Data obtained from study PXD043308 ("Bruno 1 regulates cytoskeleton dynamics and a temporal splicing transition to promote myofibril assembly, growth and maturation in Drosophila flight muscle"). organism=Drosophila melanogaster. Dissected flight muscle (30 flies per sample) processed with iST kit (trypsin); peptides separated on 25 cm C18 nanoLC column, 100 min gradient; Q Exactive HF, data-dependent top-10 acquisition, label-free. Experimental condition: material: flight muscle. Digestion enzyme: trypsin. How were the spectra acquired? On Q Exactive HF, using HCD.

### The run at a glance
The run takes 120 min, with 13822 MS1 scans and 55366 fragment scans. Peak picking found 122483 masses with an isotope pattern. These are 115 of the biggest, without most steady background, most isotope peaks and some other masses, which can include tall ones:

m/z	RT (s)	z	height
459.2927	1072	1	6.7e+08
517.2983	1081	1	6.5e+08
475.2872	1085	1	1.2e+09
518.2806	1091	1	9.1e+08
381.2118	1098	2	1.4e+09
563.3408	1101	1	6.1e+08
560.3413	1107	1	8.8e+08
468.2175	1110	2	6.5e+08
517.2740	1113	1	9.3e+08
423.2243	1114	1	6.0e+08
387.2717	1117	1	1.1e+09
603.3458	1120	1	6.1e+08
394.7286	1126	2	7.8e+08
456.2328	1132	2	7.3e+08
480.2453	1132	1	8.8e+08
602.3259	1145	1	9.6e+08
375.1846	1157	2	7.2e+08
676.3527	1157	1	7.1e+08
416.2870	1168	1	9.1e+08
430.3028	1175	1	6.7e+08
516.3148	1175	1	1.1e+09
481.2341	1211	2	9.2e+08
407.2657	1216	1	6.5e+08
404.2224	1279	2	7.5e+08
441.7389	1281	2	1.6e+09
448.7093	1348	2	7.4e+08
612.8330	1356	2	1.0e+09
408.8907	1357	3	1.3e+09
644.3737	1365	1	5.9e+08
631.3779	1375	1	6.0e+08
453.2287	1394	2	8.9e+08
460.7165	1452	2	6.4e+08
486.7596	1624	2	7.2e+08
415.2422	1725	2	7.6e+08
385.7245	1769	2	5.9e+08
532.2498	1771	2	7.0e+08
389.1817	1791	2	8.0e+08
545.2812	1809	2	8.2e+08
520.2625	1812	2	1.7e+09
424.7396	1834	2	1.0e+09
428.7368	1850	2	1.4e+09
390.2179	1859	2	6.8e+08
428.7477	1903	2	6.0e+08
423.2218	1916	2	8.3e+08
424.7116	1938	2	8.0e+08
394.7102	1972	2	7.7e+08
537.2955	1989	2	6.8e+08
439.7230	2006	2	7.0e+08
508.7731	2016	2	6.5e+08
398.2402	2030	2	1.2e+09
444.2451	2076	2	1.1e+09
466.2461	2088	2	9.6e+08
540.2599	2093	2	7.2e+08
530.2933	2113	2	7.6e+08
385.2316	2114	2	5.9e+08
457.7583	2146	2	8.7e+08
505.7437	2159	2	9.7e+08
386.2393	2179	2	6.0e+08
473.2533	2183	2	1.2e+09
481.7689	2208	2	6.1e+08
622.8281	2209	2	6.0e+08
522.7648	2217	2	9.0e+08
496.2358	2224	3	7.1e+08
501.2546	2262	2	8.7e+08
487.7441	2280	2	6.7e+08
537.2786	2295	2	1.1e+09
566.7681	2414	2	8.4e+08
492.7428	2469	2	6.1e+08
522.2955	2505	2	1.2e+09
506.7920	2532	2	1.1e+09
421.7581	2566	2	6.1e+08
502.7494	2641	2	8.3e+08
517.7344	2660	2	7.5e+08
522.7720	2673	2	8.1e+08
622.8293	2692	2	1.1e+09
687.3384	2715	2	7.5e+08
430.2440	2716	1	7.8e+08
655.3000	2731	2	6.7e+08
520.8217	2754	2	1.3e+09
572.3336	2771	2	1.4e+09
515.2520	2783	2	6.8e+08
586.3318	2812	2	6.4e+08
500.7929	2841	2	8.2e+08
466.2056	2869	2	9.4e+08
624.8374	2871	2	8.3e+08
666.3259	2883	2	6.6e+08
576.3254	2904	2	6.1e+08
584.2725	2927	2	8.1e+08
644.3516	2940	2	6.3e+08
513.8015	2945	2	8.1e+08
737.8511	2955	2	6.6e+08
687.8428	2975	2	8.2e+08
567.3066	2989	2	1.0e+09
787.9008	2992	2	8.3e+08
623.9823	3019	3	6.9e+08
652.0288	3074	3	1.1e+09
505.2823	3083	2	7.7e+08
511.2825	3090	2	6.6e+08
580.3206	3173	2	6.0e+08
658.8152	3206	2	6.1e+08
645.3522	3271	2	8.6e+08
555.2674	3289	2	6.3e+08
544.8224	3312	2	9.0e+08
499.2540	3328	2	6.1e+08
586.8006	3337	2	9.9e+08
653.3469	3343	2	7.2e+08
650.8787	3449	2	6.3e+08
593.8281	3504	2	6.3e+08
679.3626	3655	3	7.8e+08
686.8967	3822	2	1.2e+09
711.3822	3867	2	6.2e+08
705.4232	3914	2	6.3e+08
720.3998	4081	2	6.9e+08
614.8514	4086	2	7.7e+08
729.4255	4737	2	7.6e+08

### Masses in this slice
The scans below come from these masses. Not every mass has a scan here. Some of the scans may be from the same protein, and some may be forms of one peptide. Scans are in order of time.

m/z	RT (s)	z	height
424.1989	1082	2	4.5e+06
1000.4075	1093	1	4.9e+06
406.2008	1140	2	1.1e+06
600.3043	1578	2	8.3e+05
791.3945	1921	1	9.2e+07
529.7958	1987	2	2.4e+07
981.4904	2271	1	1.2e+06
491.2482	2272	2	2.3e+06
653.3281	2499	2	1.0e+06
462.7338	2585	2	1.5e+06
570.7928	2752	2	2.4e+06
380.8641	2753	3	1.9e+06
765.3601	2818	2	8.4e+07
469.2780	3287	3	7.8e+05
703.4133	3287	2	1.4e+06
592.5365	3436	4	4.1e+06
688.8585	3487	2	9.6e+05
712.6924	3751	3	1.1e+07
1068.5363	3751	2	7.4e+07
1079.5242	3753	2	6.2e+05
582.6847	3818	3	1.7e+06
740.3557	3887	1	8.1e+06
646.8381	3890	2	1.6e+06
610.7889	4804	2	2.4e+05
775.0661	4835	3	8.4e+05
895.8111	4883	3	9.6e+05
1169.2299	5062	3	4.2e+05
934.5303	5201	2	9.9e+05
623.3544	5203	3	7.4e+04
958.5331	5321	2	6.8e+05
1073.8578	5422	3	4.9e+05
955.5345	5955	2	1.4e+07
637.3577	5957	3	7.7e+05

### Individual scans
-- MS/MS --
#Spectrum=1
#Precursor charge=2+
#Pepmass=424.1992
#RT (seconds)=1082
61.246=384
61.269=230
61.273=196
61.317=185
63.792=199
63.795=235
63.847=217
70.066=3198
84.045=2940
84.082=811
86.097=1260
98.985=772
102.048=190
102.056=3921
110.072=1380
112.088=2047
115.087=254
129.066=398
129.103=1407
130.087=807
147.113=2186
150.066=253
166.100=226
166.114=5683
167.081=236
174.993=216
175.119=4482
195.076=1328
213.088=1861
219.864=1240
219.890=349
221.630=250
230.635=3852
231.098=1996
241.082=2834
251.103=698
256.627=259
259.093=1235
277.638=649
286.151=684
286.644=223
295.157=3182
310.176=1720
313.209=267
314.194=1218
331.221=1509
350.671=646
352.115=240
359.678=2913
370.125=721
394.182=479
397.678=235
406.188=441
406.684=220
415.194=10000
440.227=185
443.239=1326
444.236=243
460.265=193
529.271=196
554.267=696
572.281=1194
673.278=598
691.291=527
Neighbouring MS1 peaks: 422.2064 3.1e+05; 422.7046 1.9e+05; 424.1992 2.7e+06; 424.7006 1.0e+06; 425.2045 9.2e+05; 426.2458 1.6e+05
Likeliest peptide: no confident match

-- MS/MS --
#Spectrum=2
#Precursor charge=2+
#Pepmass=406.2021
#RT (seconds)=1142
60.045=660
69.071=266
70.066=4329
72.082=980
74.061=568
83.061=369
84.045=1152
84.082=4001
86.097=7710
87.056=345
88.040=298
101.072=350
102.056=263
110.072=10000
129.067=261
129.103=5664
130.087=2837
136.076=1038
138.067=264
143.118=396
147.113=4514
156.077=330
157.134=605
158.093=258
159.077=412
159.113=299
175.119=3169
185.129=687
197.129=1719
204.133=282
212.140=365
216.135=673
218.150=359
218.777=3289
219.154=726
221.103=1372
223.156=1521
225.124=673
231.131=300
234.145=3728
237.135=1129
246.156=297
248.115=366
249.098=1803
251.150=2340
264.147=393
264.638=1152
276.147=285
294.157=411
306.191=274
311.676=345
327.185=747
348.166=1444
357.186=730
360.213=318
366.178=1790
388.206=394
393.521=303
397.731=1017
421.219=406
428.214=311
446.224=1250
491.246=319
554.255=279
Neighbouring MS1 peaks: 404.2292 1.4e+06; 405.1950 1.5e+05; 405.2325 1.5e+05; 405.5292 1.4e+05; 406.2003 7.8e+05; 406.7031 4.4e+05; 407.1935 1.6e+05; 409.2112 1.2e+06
Likeliest peptide: HLDPDSK
Assignment confidence: good, 95%
Protein: LD27406p (Dmel\CG8531, Q7K0W1)
Annotated peaks:
m/z 147.113: y1
m/z 234.145: y2
m/z 446.224: y4
m/z 251.150: b2
m/z 366.178: b3
m/z 129.103: y1-H2O
m/z 130.087: y1-NH3
m/z 216.135: y2-H2O
m/z 428.214: y4-H2O
m/z 348.166: b3-H2O
m/z 223.156: a2
m/z 60.045: immonium S
m/z 70.066: immonium P
m/z 84.082: immonium K-NH3
m/z 86.097: immonium L/I
m/z 88.040: immonium D
m/z 110.072: immonium H

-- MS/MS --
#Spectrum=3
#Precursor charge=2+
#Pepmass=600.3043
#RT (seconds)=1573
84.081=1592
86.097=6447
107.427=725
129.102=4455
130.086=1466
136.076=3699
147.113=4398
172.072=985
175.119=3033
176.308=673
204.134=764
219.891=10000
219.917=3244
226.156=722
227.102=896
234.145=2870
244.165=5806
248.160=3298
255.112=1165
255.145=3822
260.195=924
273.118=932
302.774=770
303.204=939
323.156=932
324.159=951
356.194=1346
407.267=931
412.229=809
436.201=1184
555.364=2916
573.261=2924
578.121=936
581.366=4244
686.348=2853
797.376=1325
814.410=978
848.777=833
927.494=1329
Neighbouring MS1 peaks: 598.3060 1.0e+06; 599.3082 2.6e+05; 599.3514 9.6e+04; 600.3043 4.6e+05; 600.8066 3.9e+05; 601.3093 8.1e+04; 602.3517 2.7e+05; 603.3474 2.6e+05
Likeliest peptide: NGTLQLHDSSK
Assignment confidence: firm, 99%
Protein: LD27406p (Dmel\CG8531, Q7K0W1)
Annotated peaks:
m/z 147.113: y1
m/z 234.145: y2
m/z 436.201: y4
m/z 573.261: y5
m/z 686.348: y6
m/z 814.410: y7
m/z 927.494: y8
m/z 172.072: b2
m/z 273.118: b3
m/z 129.102: y1-H2O
m/z 130.086: y1-NH3
m/z 797.376: y7-NH3
m/z 255.112: b3-H2O
m/z 84.081: immonium K-NH3
m/z 86.097: immonium L/I

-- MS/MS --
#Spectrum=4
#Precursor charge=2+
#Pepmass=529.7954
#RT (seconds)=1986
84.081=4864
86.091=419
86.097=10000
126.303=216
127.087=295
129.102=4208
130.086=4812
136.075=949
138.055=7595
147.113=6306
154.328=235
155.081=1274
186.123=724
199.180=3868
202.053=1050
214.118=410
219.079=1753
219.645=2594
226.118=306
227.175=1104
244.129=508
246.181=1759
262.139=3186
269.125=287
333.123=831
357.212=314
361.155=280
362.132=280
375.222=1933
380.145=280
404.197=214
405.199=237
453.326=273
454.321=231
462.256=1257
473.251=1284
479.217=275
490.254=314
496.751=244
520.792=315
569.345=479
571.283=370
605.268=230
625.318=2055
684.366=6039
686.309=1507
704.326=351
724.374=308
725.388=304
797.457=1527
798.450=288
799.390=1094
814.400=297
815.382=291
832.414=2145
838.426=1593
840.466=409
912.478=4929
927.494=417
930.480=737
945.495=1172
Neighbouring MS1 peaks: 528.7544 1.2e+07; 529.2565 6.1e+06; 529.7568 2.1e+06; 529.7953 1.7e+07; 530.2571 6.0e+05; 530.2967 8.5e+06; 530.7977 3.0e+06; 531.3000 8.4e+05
Likeliest peptide: ILARDDLDK
Assignment confidence: firm, 99%
Protein: Succinate--CoA ligase [ADP-forming] subunit beta, mitochondrial (ScsbetaA, Q9VHJ8)
Annotated peaks:
m/z 147.113: y1
m/z 262.139: y2
m/z 375.222: y3
m/z 490.254: y4
m/z 605.268: y5
m/z 832.414: y7
m/z 945.495: y8
m/z 473.251: y8++
m/z 227.175: b2
m/z 569.345: b5
m/z 684.366: b6
m/z 797.457: b7
m/z 912.478: b8
m/z 129.102: y1-H2O
m/z 130.086: y1-NH3
m/z 244.129: y2-H2O
m/z 357.212: y3-H2O
m/z 814.400: y7-H2O
m/z 815.382: y7-NH3
m/z 927.494: y8-H2O
m/z 199.180: a2
m/z 520.792: parent-H2O++
m/z 84.081: immonium K-NH3
m/z 86.097: immonium L/I
Apparently also in the isolation window: AM(ox)NVYSEVK (2+, m/z 528.75): b2 219.079, y2 246.181, b3 333.123, y4 462.256, y5 625.318, y7 838.426

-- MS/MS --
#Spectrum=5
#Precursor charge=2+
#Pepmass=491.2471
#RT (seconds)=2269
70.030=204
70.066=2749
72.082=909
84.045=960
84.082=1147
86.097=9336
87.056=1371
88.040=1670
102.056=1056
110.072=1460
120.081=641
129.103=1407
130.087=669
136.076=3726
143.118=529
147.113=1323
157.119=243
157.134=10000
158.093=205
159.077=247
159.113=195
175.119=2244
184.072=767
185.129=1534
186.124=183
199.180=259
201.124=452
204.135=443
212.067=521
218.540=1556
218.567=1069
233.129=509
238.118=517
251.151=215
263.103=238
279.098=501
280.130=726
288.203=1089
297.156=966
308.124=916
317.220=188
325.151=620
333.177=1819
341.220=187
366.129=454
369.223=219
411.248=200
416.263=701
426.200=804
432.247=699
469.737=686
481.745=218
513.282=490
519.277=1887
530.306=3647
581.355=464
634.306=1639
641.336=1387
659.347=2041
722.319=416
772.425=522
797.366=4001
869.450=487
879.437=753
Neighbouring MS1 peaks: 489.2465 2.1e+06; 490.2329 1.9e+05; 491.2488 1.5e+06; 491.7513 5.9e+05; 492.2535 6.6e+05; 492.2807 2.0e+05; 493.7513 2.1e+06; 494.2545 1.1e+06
Likeliest peptide: AIYDSVGEK
Assignment confidence: firm, 98%
Protein: LD27406p (Dmel\CG8531, Q7K0W1)
Annotated peaks:
m/z 147.113: y1
m/z 333.177: y3
m/z 432.247: y4
m/z 519.277: y5
m/z 634.306: y6
m/z 797.366: y7
m/z 185.129: b2
m/z 129.103: y1-H2O
m/z 130.087: y1-NH3
m/z 157.134: a2
m/z 279.098: int YD
m/z 366.129: int YDS
m/z 72.082: immonium V
m/z 84.045: immonium E-H2O
m/z 84.082: immonium K-NH3
m/z 86.097: immonium L/I
m/z 88.040: immonium D
m/z 102.056: immonium E
m/z 136.076: immonium Y

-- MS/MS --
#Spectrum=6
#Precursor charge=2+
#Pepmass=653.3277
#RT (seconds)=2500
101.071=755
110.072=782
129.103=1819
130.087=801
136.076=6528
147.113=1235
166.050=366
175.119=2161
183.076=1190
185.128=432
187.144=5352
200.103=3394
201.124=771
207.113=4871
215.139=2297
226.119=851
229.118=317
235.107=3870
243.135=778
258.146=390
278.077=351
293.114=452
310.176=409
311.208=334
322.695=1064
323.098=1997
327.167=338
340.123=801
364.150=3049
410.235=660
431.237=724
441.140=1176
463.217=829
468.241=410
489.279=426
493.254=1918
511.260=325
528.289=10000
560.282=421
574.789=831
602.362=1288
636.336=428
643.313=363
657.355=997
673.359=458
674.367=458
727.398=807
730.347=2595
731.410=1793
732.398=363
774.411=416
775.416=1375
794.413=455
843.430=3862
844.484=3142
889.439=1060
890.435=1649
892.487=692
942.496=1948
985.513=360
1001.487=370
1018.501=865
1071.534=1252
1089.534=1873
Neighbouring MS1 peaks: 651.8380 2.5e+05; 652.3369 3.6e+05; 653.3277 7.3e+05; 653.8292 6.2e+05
Likeliest peptide: AYEVLSDPQQR
Assignment confidence: firm, 99%
Protein: LD27406p (Dmel\CG8531, Q7K0W1)
Annotated peaks:
m/z 175.119: y1
m/z 431.237: y3
m/z 528.289: y4
m/z 643.313: y5
m/z 730.347: y6
m/z 843.430: y7
m/z 942.496: y8
m/z 1071.534: y9
m/z 235.107: b2
m/z 364.150: b3
m/z 463.217: b4
m/z 511.260: y4-NH3
m/z 207.113: a2
m/z 201.124: int LS
m/z 226.119: int PQ
m/z 229.118: int EV
m/z 293.114: int YE
m/z 101.071: immonium Q
m/z 136.076: immonium Y
Apparently also in the isolation window: TLAQDTLEANAR (2+, m/z 651.84): b2 215.139, y5 560.282, y6 673.359, y7 774.411, y8 889.439

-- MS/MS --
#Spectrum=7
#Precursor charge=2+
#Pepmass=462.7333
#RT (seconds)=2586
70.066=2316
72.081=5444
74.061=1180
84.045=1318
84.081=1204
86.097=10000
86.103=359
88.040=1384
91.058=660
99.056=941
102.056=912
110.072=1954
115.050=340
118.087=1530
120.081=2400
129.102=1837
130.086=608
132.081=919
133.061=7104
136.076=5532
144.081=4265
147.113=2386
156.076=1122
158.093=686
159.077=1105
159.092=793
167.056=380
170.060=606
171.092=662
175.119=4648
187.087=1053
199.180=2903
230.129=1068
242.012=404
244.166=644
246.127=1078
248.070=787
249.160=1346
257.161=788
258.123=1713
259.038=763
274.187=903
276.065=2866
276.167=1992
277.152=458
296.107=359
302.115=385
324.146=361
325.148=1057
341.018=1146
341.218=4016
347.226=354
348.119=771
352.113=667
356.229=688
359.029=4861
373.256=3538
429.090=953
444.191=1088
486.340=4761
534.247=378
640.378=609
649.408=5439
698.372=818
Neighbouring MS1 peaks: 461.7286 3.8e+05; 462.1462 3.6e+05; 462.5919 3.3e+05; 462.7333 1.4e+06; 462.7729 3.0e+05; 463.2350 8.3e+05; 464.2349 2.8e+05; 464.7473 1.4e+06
Likeliest peptide: DC(cam)YIVVR
Assignment confidence: firm, 99%
Protein: Ribosomal protein (mRpL36, Q9I7Q9)
Annotated peaks:
m/z 175.119: y1
m/z 274.187: y2
m/z 373.256: y3
m/z 486.340: y4
m/z 649.408: y5
m/z 276.065: b2
m/z 158.093: y1-NH3
m/z 257.161: y2-NH3
m/z 356.229: y3-NH3
m/z 88.040: a1
m/z 248.070: a2
m/z 72.081: immonium V
m/z 86.097: immonium L/I
m/z 136.076: immonium Y

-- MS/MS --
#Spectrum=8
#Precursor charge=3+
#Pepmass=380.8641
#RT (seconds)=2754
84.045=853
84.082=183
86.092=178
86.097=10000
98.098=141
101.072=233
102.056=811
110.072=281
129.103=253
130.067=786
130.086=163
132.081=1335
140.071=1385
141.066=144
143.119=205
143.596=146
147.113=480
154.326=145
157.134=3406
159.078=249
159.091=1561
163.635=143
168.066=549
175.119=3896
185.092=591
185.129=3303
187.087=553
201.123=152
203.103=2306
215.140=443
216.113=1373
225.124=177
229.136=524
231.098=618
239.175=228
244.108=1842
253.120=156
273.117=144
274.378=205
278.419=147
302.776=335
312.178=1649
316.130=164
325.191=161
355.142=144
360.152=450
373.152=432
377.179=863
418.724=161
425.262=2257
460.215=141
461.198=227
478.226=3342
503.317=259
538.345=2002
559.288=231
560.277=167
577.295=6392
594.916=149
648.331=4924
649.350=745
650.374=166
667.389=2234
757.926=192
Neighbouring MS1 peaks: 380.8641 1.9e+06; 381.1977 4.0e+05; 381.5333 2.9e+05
Likeliest peptide: TEGWEILHR
Assignment confidence: firm, 99%
Protein: LD27406p (Dmel\CG8531, Q7K0W1)
Annotated peaks:
m/z 175.119: y1
m/z 312.178: y2
m/z 425.262: y3
m/z 538.345: y4
m/z 667.389: y5
m/z 231.098: b2
m/z 325.191: y5-H2O++
m/z 418.724: y6-NH3++
m/z 203.103: a2
m/z 216.113: int GW-CO
m/z 244.108: int GW
m/z 316.130: int WE
m/z 355.142: int EGW-H2O
m/z 373.152: int EGW
m/z 84.045: immonium E-H2O
m/z 86.097: immonium L/I
m/z 102.056: immonium E
m/z 110.072: immonium H
m/z 159.091: immonium W

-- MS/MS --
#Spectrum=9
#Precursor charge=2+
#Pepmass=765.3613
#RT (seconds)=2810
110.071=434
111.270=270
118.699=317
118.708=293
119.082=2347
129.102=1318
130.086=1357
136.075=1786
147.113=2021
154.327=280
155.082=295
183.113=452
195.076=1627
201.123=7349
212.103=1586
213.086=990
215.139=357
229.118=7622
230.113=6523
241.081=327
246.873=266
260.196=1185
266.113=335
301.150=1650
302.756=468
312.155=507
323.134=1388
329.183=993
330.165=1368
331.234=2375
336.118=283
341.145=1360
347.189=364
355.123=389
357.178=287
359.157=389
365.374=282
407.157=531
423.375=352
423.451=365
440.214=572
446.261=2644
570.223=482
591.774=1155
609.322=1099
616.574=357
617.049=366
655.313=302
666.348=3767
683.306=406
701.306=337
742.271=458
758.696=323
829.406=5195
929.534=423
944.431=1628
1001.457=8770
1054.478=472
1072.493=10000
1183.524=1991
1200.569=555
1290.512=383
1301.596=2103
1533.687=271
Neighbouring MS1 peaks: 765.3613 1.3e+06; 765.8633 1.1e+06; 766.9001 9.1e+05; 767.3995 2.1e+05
Likeliest peptide: VETQAGDYGYDALK
Assignment confidence: fair, 75%
Could also be: something else, speculative, 25%
Annotated peaks:
m/z 147.113: y1
m/z 260.196: y2
m/z 331.234: y3
m/z 446.261: y4
m/z 609.322: y5
m/z 666.348: y6
m/z 829.406: y7
m/z 944.431: y8
m/z 1001.457: y9
m/z 1072.493: y10
m/z 1301.596: y12
m/z 229.118: b2
m/z 330.165: b3
m/z 701.306: b7
m/z 129.102: y1-H2O
m/z 130.086: y1-NH3
m/z 1054.478: y10-H2O
m/z 1183.524: y11-NH3
m/z 591.774: y11-H2O++
m/z 312.155: b3-H2O
m/z 440.214: b4-H2O
m/z 683.306: b7-H2O
m/z 201.123: a2
m/z 212.103: int TQ-H2O
m/z 230.113: int TQ
m/z 301.150: int TQA
m/z 336.118: int GDY
m/z 341.145: int ETQ-H2O
m/z 359.157: int ETQ
m/z 407.157: int AGDY
m/z 136.075: immonium Y

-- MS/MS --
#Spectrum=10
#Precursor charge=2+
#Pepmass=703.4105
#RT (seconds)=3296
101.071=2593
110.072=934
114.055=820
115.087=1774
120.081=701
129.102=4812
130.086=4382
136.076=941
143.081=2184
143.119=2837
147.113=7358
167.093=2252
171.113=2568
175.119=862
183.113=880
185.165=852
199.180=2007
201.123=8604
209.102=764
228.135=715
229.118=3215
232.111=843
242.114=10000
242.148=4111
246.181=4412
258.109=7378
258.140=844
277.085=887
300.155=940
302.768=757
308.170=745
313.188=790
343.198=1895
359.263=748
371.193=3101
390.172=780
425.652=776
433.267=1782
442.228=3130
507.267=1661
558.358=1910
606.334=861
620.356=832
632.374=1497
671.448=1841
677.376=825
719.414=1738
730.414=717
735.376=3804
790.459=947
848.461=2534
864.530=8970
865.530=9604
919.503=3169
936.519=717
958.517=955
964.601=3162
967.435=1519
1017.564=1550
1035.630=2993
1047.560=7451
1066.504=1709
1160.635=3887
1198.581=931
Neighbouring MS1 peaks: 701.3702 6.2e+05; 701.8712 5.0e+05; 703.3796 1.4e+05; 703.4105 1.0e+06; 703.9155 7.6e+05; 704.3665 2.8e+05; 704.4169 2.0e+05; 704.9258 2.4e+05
Likeliest peptide: AADLAVH(cam)LAQIVK
Assignment confidence: good, 90%
Protein: Succinate--CoA ligase [ADP-forming] subunit beta, mitochondrial (ScsbetaA, Q9VHJ8)
Annotated peaks:
m/z 147.113: y1
m/z 246.181: y2
m/z 359.263: y3
m/z 558.358: y5
m/z 671.448: y6
m/z 865.530: y7
m/z 433.267: y7++
m/z 964.601: y8
m/z 1035.630: y9
m/z 632.374: y11++
m/z 143.081: b2
m/z 258.109: b3
m/z 371.193: b4
m/z 442.228: b5
m/z 735.376: b7
m/z 848.461: b8
m/z 919.503: b9
m/z 1047.560: b10
m/z 1160.635: b11
m/z 129.102: y1-H2O
m/z 130.086: y1-NH3
m/z 115.087: a2
m/z 343.198: a4
m/z 143.119: int AV-CO
m/z 171.113: int AV
m/z 201.123: int DL-CO
m/z 229.118: int DL
m/z 242.148: int QI
m/z 300.155: int ADL
m/z 308.170: int H(cam)L
m/z 313.188: int LAQ
m/z 507.267: int H(cam)LAQ
m/z 101.071: immonium Q
m/z 110.072: immonium H

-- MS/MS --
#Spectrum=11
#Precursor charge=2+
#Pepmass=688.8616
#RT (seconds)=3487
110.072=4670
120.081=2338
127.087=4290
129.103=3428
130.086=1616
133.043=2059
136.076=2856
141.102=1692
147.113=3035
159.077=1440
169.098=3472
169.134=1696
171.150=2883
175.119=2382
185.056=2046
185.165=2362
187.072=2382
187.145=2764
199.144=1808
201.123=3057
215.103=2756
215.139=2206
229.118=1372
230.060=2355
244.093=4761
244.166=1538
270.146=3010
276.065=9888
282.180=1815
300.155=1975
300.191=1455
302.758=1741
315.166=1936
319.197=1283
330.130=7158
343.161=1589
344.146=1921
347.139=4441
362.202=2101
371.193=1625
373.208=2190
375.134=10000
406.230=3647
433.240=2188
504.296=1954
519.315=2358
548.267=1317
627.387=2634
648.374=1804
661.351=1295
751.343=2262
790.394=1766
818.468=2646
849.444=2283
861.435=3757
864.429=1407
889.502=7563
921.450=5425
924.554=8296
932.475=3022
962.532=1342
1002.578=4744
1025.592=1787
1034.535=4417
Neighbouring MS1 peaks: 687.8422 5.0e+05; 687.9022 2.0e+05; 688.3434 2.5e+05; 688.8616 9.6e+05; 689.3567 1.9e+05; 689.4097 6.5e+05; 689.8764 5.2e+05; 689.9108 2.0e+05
Likeliest peptide: C(cam)DVIAEGIISATK
Assignment confidence: firm, 99%
Protein: Succinate--CoA ligase [ADP-forming] subunit beta, mitochondrial (ScsbetaA, Q9VHJ8)
Annotated peaks:
m/z 147.113: y1
m/z 319.197: y3
m/z 406.230: y4
m/z 519.315: y5
m/z 818.468: y8
m/z 889.502: y9
m/z 1002.578: y10
m/z 276.065: b2
m/z 375.134: b3
m/z 129.103: y1-H2O
m/z 130.086: y1-NH3
m/z 133.043: a1
m/z 347.139: a3
m/z 300.155: int EGI
m/z 371.193: int IAEG
m/z 373.208: int ISAT
Apparently also in the isolation window: VDDLAAELDASQK (2+, m/z 687.84): b2 215.103, b3 330.130, y3 362.202, y4 433.240, y5 548.267, y6 661.351, y7 790.394, y8 861.435, y9 932.475

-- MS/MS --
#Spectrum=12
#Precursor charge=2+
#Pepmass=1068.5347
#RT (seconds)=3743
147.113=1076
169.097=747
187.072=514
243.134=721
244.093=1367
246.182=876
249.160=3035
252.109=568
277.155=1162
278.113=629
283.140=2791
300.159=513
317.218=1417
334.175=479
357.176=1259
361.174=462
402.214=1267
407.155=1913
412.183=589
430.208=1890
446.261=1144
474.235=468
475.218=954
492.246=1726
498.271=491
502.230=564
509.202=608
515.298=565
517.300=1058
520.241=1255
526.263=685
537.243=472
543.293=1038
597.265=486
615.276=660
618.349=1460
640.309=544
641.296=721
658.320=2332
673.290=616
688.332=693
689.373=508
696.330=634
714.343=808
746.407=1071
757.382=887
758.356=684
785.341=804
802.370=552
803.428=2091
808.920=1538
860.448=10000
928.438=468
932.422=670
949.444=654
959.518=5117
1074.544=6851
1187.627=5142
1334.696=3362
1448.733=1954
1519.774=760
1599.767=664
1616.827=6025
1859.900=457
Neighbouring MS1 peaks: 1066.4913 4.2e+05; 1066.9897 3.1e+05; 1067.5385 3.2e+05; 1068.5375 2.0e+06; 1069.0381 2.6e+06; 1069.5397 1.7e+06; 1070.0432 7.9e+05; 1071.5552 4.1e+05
Likeliest peptide: LYGGEPANFLDVGGGATAEAVK
Assignment confidence: firm, 99%
Protein: Succinate--CoA ligase [ADP-forming] subunit beta, mitochondrial (ScsbetaA, Q9VHJ8)
Annotated peaks:
m/z 147.113: y1
m/z 246.182: y2
m/z 317.218: y3
m/z 446.261: y4
m/z 517.300: y5
m/z 618.349: y6
m/z 746.407: y8
m/z 803.428: y9
m/z 860.448: y10
m/z 959.518: y11
m/z 1074.544: y12
m/z 1187.627: y13
m/z 1334.696: y14
m/z 1448.733: y15
m/z 1519.774: y16
m/z 1616.827: y17
m/z 808.920: y17++
m/z 1859.900: y20
m/z 277.155: b2
m/z 334.175: b3
m/z 520.241: b5
m/z 688.332: b7
m/z 802.370: b8
m/z 949.444: b9
m/z 502.230: b5-H2O
m/z 785.341: b8-NH3
m/z 932.422: b9-NH3
m/z 249.160: a2
m/z 492.246: a5
m/z 169.097: int PA
m/z 187.072: int GE
m/z 244.093: int GGE
m/z 278.113: int YGG
m/z 283.140: int PAN
m/z 407.155: int YGGE
m/z 412.183: int EPAN
m/z 430.208: int PANF
m/z 543.293: int PANFL
m/z 658.320: int PANFLD

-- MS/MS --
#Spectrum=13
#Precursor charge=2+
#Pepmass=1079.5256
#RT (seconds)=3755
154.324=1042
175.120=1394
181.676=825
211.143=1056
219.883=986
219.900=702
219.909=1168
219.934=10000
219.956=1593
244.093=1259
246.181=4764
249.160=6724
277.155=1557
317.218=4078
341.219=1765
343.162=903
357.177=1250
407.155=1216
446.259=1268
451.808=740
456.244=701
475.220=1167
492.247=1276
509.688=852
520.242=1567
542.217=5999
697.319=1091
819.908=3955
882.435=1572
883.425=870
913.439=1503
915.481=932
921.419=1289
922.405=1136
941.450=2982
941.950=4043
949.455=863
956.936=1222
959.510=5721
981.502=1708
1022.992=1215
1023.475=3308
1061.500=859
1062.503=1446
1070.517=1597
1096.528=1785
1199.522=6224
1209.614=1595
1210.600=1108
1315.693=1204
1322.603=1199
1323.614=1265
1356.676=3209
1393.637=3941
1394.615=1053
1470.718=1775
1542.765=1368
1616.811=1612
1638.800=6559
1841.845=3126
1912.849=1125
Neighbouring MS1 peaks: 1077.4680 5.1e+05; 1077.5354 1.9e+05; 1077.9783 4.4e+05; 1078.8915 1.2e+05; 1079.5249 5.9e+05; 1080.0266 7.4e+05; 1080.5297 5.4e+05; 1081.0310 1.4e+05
Relative to scan 12, the neutral mass is about 21.98 Da heavier. Recurring here: scan 12's b2, b5, b9, y2, y3, y4 and y11. Moved by the same mass: that scan's y12 to 1096.528, y13 to 1209.614, y14 to 1356.676, y15 to 1470.718, y17 to 1638.800.
Likeliest peptide: LYGGEPANFLDVGGGATAEAVK + a sodium ion in place of a proton (+21.982 Da) (site open)
Assignment confidence: good, 90%
Protein: Succinate--CoA ligase [ADP-forming] subunit beta, mitochondrial (ScsbetaA, Q9VHJ8)
Annotated peaks:
m/z 246.181: y2
m/z 317.218: y3
m/z 446.259: y4
m/z 959.510: y11
m/z 1096.528: y12
m/z 1209.614: y13
m/z 1356.676: y14
m/z 1470.718: y15
m/z 1638.800: y17
m/z 819.908: y17++
m/z 941.450: y20++
m/z 1022.992: y21++
m/z 277.155: b2
m/z 520.242: b5
m/z 949.455: b9
m/z 1199.522: b11
m/z 1841.845: b19
m/z 1912.849: b20
m/z 1394.615: b14-H2O
m/z 249.160: a2
m/z 492.247: a5
m/z 1070.517: parent-H2O++
m/z 244.093: int GGE
m/z 407.155: int YGGE
m/z 941.950: y20++ iso1

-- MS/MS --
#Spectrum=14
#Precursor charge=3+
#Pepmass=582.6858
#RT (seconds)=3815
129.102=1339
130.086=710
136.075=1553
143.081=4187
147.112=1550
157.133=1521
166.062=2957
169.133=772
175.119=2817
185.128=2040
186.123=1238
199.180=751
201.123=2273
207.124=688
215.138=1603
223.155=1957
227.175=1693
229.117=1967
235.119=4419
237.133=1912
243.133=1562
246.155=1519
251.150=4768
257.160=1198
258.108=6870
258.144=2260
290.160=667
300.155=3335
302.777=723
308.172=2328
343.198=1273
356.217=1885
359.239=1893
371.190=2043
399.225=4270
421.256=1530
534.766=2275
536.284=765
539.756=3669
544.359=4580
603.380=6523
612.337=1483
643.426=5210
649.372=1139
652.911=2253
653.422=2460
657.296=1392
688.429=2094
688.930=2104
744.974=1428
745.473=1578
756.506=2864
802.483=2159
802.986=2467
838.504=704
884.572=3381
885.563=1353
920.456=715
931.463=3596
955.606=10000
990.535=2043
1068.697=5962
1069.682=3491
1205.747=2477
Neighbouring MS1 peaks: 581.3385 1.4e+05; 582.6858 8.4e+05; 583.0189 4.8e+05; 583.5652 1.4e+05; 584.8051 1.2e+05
Against scan 10, the neutral mass is about 340.23 Da heavier. Recurring here: scan 10's b2, b3 and b4. Moved by the same mass, divided by the ion's charge: that scan's y7 to 1205.747 (y10 here), y7++ to 603.380 (y10++ here), y11++ to 802.483 (y14++ here).
Likeliest peptide: AADLAVHLAQIVK(cam)LAR
Assignment confidence: good, 90%
Protein: Succinate--CoA ligase [ADP-forming] subunit beta, mitochondrial (ScsbetaA, Q9VHJ8)
Annotated peaks:
m/z 175.119: y1
m/z 246.155: y2
m/z 359.239: y3
m/z 544.359: y4
m/z 643.426: y5
m/z 756.506: y6
m/z 884.572: y7
m/z 955.606: y8
m/z 1068.697: y9
m/z 1205.747: y10
m/z 603.380: y10++
m/z 652.911: y11++
m/z 688.429: y12++
m/z 744.974: y13++
m/z 802.483: y14++
m/z 143.081: b2
m/z 258.108: b3
m/z 371.190: b4
m/z 990.535: b10
m/z 343.198: a4
m/z 157.133: int LA-CO
m/z 185.128: int LA
m/z 201.123: int DL-CO
m/z 223.155: int HL-CO
m/z 229.117: int DL
m/z 237.133: int VH
m/z 251.150: int HL
m/z 300.155: int ADL
m/z 308.172: int AVH
m/z 399.225: int DLAV
m/z 421.256: int LAVH
m/z 688.930: y12++ iso1
m/z 745.473: y13++ iso1
m/z 802.986: y14++ iso1

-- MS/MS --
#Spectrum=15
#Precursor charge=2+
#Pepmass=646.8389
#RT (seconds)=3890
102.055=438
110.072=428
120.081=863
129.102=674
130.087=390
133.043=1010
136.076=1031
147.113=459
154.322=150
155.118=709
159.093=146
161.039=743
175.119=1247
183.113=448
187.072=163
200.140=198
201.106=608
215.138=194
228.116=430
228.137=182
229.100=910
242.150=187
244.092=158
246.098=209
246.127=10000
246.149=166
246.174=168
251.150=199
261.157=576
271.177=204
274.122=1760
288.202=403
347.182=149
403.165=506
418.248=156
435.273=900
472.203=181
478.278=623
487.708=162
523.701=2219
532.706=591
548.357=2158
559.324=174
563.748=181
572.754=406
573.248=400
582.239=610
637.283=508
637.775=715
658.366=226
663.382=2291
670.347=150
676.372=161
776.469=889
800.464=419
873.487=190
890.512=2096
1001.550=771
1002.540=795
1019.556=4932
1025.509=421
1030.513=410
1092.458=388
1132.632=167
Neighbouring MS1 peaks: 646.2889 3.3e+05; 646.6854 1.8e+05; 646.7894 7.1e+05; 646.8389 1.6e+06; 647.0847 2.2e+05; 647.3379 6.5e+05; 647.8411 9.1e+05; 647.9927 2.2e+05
Likeliest peptide: C(cam)IENIDIFLR
Assignment confidence: firm, 99%
Protein: RE57978p (Dmel\CG18528, Q9VC87)
Annotated peaks:
m/z 175.119: y1
m/z 288.202: y2
m/z 435.273: y3
m/z 548.357: y4
m/z 663.382: y5
m/z 776.469: y6
m/z 890.512: y7
m/z 1019.556: y8
m/z 1132.632: y9
m/z 274.122: b2
m/z 403.165: b3
m/z 271.177: y2-NH3
m/z 418.248: y3-NH3
m/z 873.487: y7-NH3
m/z 1001.550: y8-H2O
m/z 133.043: a1
m/z 246.127: a2
m/z 200.140: int NI-CO
m/z 228.137: int NI
m/z 244.092: int EN
m/z 472.203: int ENID
m/z 102.055: immonium E
m/z 120.081: immonium F
Apparently also in the isolation window: HINLPTYGEIIQNAINK (3+, m/z 646.69): y1 147.113, b2 251.150, y2 261.157, b4 478.278, y5 559.324, y7 800.464, b9 1025.509

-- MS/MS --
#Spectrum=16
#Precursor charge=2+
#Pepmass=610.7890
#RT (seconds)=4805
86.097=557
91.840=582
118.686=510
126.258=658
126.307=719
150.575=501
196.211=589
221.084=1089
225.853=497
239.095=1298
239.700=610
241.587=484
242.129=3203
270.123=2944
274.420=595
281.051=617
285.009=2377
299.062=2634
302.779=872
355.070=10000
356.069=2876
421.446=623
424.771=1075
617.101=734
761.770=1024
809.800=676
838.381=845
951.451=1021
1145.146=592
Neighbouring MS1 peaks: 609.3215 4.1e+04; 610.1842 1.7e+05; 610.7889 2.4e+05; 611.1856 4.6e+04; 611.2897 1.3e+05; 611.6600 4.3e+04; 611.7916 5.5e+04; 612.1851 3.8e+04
Likeliest peptide: LPDGWYQGER
Assignment confidence: tentative, 60%
Could also be: something else, tentative, 40%
Protein: LP04066p (C7LAC5), if the peptide is right
Annotated peaks:
m/z 838.381: y6
m/z 86.097: immonium L/I

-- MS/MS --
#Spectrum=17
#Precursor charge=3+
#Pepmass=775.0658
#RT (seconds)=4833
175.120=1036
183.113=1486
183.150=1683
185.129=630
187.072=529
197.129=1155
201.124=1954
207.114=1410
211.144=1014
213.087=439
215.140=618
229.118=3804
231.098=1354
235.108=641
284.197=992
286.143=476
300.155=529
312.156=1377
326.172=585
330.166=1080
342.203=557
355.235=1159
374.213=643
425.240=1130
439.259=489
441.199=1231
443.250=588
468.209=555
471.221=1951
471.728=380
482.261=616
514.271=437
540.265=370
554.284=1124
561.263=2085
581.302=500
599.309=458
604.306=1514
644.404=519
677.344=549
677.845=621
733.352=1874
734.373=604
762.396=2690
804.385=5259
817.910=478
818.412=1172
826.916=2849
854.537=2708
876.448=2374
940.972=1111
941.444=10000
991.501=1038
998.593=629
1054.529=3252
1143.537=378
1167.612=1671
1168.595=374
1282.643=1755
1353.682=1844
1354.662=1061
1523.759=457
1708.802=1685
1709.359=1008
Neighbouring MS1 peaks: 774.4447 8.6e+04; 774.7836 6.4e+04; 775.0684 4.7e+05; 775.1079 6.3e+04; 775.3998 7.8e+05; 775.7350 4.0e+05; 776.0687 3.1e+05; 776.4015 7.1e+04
Likeliest peptide: LDLTEVEGLADLIHAETEAQR
Assignment confidence: firm, 99%
Protein: RE57978p (Dmel\CG18528, Q9VC87)
Annotated peaks:
m/z 175.120: y1
m/z 374.213: y3
m/z 604.306: y5
m/z 733.352: y6
m/z 804.385: y7
m/z 941.444: y8
m/z 471.221: y8++
m/z 1054.529: y9
m/z 1167.612: y10
m/z 1282.643: y11
m/z 1353.682: y12
m/z 677.344: y12++
m/z 762.396: y14++
m/z 826.916: y15++
m/z 876.448: y16++
m/z 940.972: y17++
m/z 991.501: y18++
m/z 229.118: b2
m/z 342.203: b3
m/z 443.250: b4
m/z 817.910: y15-H2O++
m/z 818.412: y15-NH3++
m/z 425.240: b4-H2O
m/z 554.284: b5-H2O
m/z 201.124: a2
m/z 185.129: int LA
m/z 187.072: int EG
m/z 197.129: int LT-H2O
m/z 213.087: int TE-H2O
m/z 215.140: int LT
m/z 231.098: int TE
m/z 286.143: int VEG
m/z 300.155: int EGL
m/z 312.156: int DLT-H2O
m/z 330.166: int DLT
m/z 677.845: y12++ iso1

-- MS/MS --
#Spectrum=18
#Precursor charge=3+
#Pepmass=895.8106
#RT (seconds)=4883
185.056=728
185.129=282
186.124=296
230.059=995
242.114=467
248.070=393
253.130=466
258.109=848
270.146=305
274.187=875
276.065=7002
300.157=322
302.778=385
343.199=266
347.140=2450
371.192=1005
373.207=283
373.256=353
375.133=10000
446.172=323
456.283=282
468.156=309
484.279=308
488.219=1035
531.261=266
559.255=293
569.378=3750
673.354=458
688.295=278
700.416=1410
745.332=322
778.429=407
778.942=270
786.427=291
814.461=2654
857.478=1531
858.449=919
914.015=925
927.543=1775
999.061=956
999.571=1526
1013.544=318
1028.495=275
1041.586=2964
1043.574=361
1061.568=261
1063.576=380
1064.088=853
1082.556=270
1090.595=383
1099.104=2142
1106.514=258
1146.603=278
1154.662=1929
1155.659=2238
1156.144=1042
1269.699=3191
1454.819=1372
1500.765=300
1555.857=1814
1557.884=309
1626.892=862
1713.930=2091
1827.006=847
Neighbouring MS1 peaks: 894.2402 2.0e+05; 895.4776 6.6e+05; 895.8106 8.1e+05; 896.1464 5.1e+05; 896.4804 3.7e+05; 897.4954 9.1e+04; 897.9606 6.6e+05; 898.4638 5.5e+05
Likeliest peptide: C(cam)DVIAEGIISATK(cm)DLNLNMPVVVR
Assignment confidence: speculative, 35%
Could also be: something else, fair, 65%
Protein: Succinate--CoA ligase [ADP-forming] subunit beta, mitochondrial (ScsbetaA, Q9VHJ8), if the peptide is right
Annotated peaks:
m/z 274.187: y2
m/z 373.256: y3
m/z 569.378: y5
m/z 700.416: y6
m/z 814.461: y7
m/z 927.543: y8
m/z 1041.586: y9
m/z 1154.662: y10
m/z 1269.699: y11
m/z 1064.088: y19++
m/z 1156.144: y21++
m/z 276.065: b2
m/z 375.133: b3
m/z 488.219: b4
m/z 559.255: b5
m/z 688.295: b6
m/z 1090.595: y20-H2O++
m/z 248.070: a2
m/z 347.140: a3
m/z 531.261: a5
m/z 185.129: int IA
m/z 258.109: int AEG
m/z 300.157: int EGI
m/z 371.192: int IAEG
m/z 373.207: int ISAT
m/z 1155.659: y10 iso1

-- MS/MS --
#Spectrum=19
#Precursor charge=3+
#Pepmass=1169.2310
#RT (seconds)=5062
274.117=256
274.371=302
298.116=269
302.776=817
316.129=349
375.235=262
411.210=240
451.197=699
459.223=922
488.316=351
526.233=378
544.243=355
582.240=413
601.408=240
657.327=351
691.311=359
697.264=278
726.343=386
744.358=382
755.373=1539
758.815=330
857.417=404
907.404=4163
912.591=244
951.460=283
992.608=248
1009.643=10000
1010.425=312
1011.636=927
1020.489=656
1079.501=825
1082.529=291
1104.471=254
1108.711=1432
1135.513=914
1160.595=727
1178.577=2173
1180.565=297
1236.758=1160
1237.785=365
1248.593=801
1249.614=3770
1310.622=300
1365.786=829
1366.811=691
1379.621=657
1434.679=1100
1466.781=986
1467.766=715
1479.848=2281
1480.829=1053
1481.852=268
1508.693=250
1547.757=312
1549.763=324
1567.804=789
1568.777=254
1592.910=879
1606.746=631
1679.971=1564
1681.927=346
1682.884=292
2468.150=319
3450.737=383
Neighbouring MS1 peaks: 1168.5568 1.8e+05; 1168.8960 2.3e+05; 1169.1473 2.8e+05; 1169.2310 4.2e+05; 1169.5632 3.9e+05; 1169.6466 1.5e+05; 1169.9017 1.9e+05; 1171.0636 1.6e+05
Likeliest peptide: NIAQLTHDDAVAPFVDSYLGELDIPLDMC(cam)SGK at M+1
Assignment confidence: good, 90%
Protein: RE57978p (Dmel\CG18528, Q9VC87)
Annotated peaks:
m/z 451.197: y4
m/z 582.240: y5
m/z 697.264: y6
m/z 907.404: y8
m/z 1020.489: y9
m/z 1135.513: y10
m/z 1248.593: y11
m/z 1434.679: y13
m/z 1547.757: y14
m/z 1079.501: b10
m/z 1178.577: b11
m/z 1249.614: b12
m/z 2468.150: b23-NH3
m/z 459.223: int PFVD

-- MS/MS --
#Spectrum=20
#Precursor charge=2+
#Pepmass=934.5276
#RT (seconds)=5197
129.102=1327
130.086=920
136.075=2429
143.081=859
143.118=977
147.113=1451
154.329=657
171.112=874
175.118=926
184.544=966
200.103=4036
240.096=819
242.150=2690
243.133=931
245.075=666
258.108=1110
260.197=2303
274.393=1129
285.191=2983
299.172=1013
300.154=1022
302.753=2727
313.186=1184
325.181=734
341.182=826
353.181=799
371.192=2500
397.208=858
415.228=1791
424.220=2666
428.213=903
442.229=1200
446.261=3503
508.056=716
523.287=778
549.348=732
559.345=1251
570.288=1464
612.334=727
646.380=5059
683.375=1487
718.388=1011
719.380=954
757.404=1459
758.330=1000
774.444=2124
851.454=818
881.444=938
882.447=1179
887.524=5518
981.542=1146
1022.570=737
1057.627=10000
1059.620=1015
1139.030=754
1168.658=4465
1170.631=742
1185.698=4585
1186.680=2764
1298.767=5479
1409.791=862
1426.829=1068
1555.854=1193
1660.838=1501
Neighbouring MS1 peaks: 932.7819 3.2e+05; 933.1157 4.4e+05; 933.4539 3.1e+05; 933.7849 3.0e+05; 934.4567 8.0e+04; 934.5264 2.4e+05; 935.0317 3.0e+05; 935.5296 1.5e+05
Likeliest peptide: AAGLEQLQGLLQSLGELK
Assignment confidence: firm, 99%
Protein: Reticulon-like protein (Rtnl1-RD, C6TP45)
Annotated peaks:
m/z 147.113: y1
m/z 260.197: y2
m/z 446.261: y4
m/z 559.345: y5
m/z 646.380: y6
m/z 774.444: y7
m/z 887.524: y8
m/z 1057.627: y10
m/z 1185.698: y11
m/z 1298.767: y12
m/z 1426.829: y13
m/z 1555.854: y14
m/z 143.081: b2
m/z 200.103: b3
m/z 313.186: b4
m/z 442.229: b5
m/z 570.288: b6
m/z 683.375: b7
m/z 981.542: b10
m/z 129.102: y1-H2O
m/z 130.086: y1-NH3
m/z 757.404: y7-NH3
m/z 1168.658: y11-NH3
m/z 1409.791: y13-NH3
m/z 424.220: b5-H2O
m/z 285.191: a4
m/z 143.118: int GL-CO
m/z 171.112: int GL
m/z 240.096: int EQ-H2O
m/z 242.150: int QL
m/z 243.133: int LE
m/z 258.108: int EQ
m/z 299.172: int LQG
m/z 300.154: int GLE
m/z 353.181: int LEQ-H2O
m/z 371.192: int LEQ
m/z 428.213: int GLEQ

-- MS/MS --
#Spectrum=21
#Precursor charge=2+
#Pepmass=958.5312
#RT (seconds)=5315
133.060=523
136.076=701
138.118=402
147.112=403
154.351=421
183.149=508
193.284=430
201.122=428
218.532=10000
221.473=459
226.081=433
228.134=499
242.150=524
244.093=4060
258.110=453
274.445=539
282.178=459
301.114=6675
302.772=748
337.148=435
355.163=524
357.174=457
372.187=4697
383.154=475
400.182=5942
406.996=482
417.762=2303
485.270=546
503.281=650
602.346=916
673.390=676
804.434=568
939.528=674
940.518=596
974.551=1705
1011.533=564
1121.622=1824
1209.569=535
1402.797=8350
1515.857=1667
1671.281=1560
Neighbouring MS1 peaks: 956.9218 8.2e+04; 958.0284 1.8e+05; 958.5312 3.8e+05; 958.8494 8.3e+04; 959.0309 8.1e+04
Likeliest peptide: DQGVIPALFSTLAVQLDK at M+1
Assignment confidence: firm, 99%
Protein: LD27406p (Dmel\CG8531, Q7K0W1)
Annotated peaks:
m/z 147.112: y1
m/z 503.281: y4
m/z 602.346: y5
m/z 673.390: y6
m/z 974.551: y9
m/z 1121.622: y10
m/z 1402.797: y13
m/z 1515.857: y14
m/z 244.093: b2
m/z 301.114: b3
m/z 400.182: b4
m/z 485.270: y4-H2O
m/z 226.081: b2-H2O
m/z 383.154: b4-NH3
m/z 372.187: a4
m/z 228.134: int VQ
m/z 242.150: int QL
m/z 357.174: int QLD

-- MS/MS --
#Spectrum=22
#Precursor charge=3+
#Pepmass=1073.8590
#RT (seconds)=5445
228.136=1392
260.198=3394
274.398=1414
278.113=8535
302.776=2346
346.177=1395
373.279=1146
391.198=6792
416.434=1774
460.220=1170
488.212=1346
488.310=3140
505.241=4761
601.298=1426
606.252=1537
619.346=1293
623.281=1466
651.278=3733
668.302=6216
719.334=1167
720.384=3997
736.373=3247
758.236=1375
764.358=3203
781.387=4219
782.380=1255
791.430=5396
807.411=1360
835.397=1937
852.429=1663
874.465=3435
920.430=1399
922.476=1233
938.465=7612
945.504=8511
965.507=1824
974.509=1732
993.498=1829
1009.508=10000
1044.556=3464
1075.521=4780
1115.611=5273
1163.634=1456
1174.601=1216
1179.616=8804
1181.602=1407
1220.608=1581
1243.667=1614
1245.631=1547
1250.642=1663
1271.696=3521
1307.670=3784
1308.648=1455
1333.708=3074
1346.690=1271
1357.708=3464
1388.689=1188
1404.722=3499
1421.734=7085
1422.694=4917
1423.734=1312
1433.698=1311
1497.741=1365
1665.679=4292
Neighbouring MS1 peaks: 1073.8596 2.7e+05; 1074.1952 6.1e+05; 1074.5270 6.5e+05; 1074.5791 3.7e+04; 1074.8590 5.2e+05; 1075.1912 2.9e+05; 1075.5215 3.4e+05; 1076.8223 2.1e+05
Likeliest peptide: YNLNYIALDGTIGC(cam)MVNGAGLAM(ox)ATMDIIK
Assignment confidence: firm, 99%
Protein: Succinate--CoA ligase [ADP-forming] subunit beta, mitochondrial (ScsbetaA, Q9VHJ8)
Annotated peaks:
m/z 260.198: y2
m/z 373.279: y3
m/z 488.310: y4
m/z 619.346: y5
m/z 720.384: y6
m/z 791.430: y7
m/z 938.465: y8
m/z 1009.508: y9
m/z 1179.616: y11
m/z 1250.642: y12
m/z 1307.670: y13
m/z 1421.734: y14
m/z 278.113: b2
m/z 391.198: b3
m/z 505.241: b4
m/z 668.302: b5
m/z 781.387: b6
m/z 852.429: b7
m/z 965.507: b8
m/z 874.465: y8-CH4SO
m/z 945.504: y9-CH4SO
m/z 1115.611: y11-CH4SO
m/z 1243.667: y13-CH4SO
m/z 1357.708: y14-CH4SO
m/z 488.212: b4-NH3
m/z 651.278: b5-NH3
m/z 764.358: b6-NH3
m/z 835.397: b7-NH3
m/z 1220.608: b11-H2O
m/z 228.136: int NL

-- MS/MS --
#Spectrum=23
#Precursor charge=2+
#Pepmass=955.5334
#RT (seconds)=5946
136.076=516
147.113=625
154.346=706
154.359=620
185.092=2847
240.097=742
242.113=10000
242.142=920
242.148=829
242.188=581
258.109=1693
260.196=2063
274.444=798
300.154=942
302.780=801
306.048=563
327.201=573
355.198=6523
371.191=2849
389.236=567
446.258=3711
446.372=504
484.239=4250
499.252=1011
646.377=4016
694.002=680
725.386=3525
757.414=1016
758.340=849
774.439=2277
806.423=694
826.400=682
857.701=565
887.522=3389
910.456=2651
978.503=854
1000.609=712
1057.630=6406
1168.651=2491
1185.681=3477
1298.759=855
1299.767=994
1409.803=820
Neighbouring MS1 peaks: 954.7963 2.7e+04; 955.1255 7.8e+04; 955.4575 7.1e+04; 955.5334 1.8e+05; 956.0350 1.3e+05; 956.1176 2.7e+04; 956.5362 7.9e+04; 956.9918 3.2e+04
Relative to scan 20, the neutral mass is about 42.01 Da heavier. Recurring here: scan 20's y2, y4, y6, y7, y8, y10, y11 and y12. Moved by the same mass: scan 20's b2 to 185.092, b3 to 242.113, b4 to 355.198, b5 to 484.239, b7 to 725.386.
Likeliest peptide: (ac)-AAGLEQLQGLLQSLGELK
Assignment confidence: firm, 99%
Protein: Reticulon-like protein (Rtnl1-RD, C6TP45)
Annotated peaks:
m/z 147.113: y1
m/z 260.196: y2
m/z 389.236: y3
m/z 446.258: y4
m/z 646.377: y6
m/z 774.439: y7
m/z 887.522: y8
m/z 1000.609: y9
m/z 1057.630: y10
m/z 1185.681: y11
m/z 1298.759: y12
m/z 185.092: b2
m/z 242.113: b3
m/z 355.198: b4
m/z 484.239: b5
m/z 725.386: b7
m/z 910.456: b9
m/z 242.188: y2-H2O
m/z 757.414: y7-NH3
m/z 1168.651: y11-NH3
m/z 1409.803: y13-NH3
m/z 327.201: a4
m/z 240.097: int EQ-H2O
m/z 242.148: int QL
m/z 258.109: int EQ
m/z 300.154: int GLE
m/z 371.191: int LEQ
m/z 499.252: int EQLQ
m/z 1299.767: y12 iso1

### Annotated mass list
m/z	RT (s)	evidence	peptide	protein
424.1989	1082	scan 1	unknown	-
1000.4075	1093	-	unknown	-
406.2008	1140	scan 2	HLDPDSK	LD27406p (Q7K0W1)
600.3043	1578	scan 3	NGTLQLHDSSK	LD27406p (Q7K0W1)
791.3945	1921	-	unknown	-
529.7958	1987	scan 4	ILARDDLDK	ScsbetaA
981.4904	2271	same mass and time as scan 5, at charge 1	AIYDSVGEK	LD27406p (Q7K0W1)
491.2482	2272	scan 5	AIYDSVGEK	LD27406p (Q7K0W1)
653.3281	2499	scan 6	AYEVLSDPQQR	LD27406p (Q7K0W1)
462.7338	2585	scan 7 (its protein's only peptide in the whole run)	DC(cam)YIVVR	mRpL36 (rests on one peptide)
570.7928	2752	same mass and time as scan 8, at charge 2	TEGWEILHR	LD27406p (Q7K0W1)
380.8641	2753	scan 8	TEGWEILHR	LD27406p (Q7K0W1)
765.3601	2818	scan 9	VETQAGDYGYDALK (uncertain)	-
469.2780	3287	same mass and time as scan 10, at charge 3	AADLAVH(cam)LAQIVK	ScsbetaA
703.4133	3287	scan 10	AADLAVH(cam)LAQIVK	ScsbetaA
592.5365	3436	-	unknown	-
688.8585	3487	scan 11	C(cam)DVIAEGIISATK	ScsbetaA
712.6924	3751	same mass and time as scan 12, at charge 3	LYGGEPANFLDVGGGATAEAVK	ScsbetaA
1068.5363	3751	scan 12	LYGGEPANFLDVGGGATAEAVK	ScsbetaA
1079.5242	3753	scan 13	LYGGEPANFLDVGGGATAEAVK with a sodium ion in place of a proton (+21.982 Da); the site is not settled	ScsbetaA
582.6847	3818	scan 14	AADLAVHLAQIVK(cam)LAR	ScsbetaA
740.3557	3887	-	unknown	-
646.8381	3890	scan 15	C(cam)IENIDIFLR	RE57978p (Q9VC87)
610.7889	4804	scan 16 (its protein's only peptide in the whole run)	LPDGWYQGER (uncertain)	LP04066p (C7LAC5), if the peptide is right (rests on one peptide)
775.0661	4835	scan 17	LDLTEVEGLADLIHAETEAQR	RE57978p (Q9VC87)
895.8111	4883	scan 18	C(cam)DVIAEGIISATK(cm)DLNLNMPVVVR (only a guess)	ScsbetaA, if the peptide is right
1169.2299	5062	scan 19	NIAQLTHDDAVAPFVDSYLGELDIPLDMC(cam)SGK at M+1	RE57978p (Q9VC87)
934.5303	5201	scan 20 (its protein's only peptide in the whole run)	AAGLEQLQGLLQSLGELK	Rtnl1-RD (rests on one peptide)
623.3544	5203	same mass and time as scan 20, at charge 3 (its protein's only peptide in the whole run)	AAGLEQLQGLLQSLGELK	Rtnl1-RD (rests on one peptide)
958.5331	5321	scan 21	DQGVIPALFSTLAVQLDK at M+1	LD27406p (Q7K0W1)
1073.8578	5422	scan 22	YNLNYIALDGTIGC(cam)MVNGAGLAM(ox)ATMDIIK	ScsbetaA
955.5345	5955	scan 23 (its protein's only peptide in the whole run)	(ac)-AAGLEQLQGLLQSLGELK	Rtnl1-RD (rests on one peptide)
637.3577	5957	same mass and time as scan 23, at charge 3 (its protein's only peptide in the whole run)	(ac)-AAGLEQLQGLLQSLGELK	Rtnl1-RD (rests on one peptide)

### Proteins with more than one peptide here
- Scans 2, 3, 5, 6, 8 and 21: 6 peptides of LD27406p (Dmel\CG8531, Q7K0W1). These scans cover residues 47-53, 66-85, 89-97, 238-255 and 487-497 of its 545 residues.
- Scans 4, 10, 11, 12, 13, 14 and 22: 6 peptides of Succinate--CoA ligase [ADP-forming] subunit beta, mitochondrial (ScsbetaA, Q9VHJ8). These scans cover residues 292-343, 369-381 and 412-436 of its 502 residues. Scan 18 may belong here too.
- Scans 15, 17 and 19: 3 peptides of RE57978p (Dmel\CG18528, Q9VC87). These scans cover residues 143-163, 331-362 and 436-445 of its 493 residues.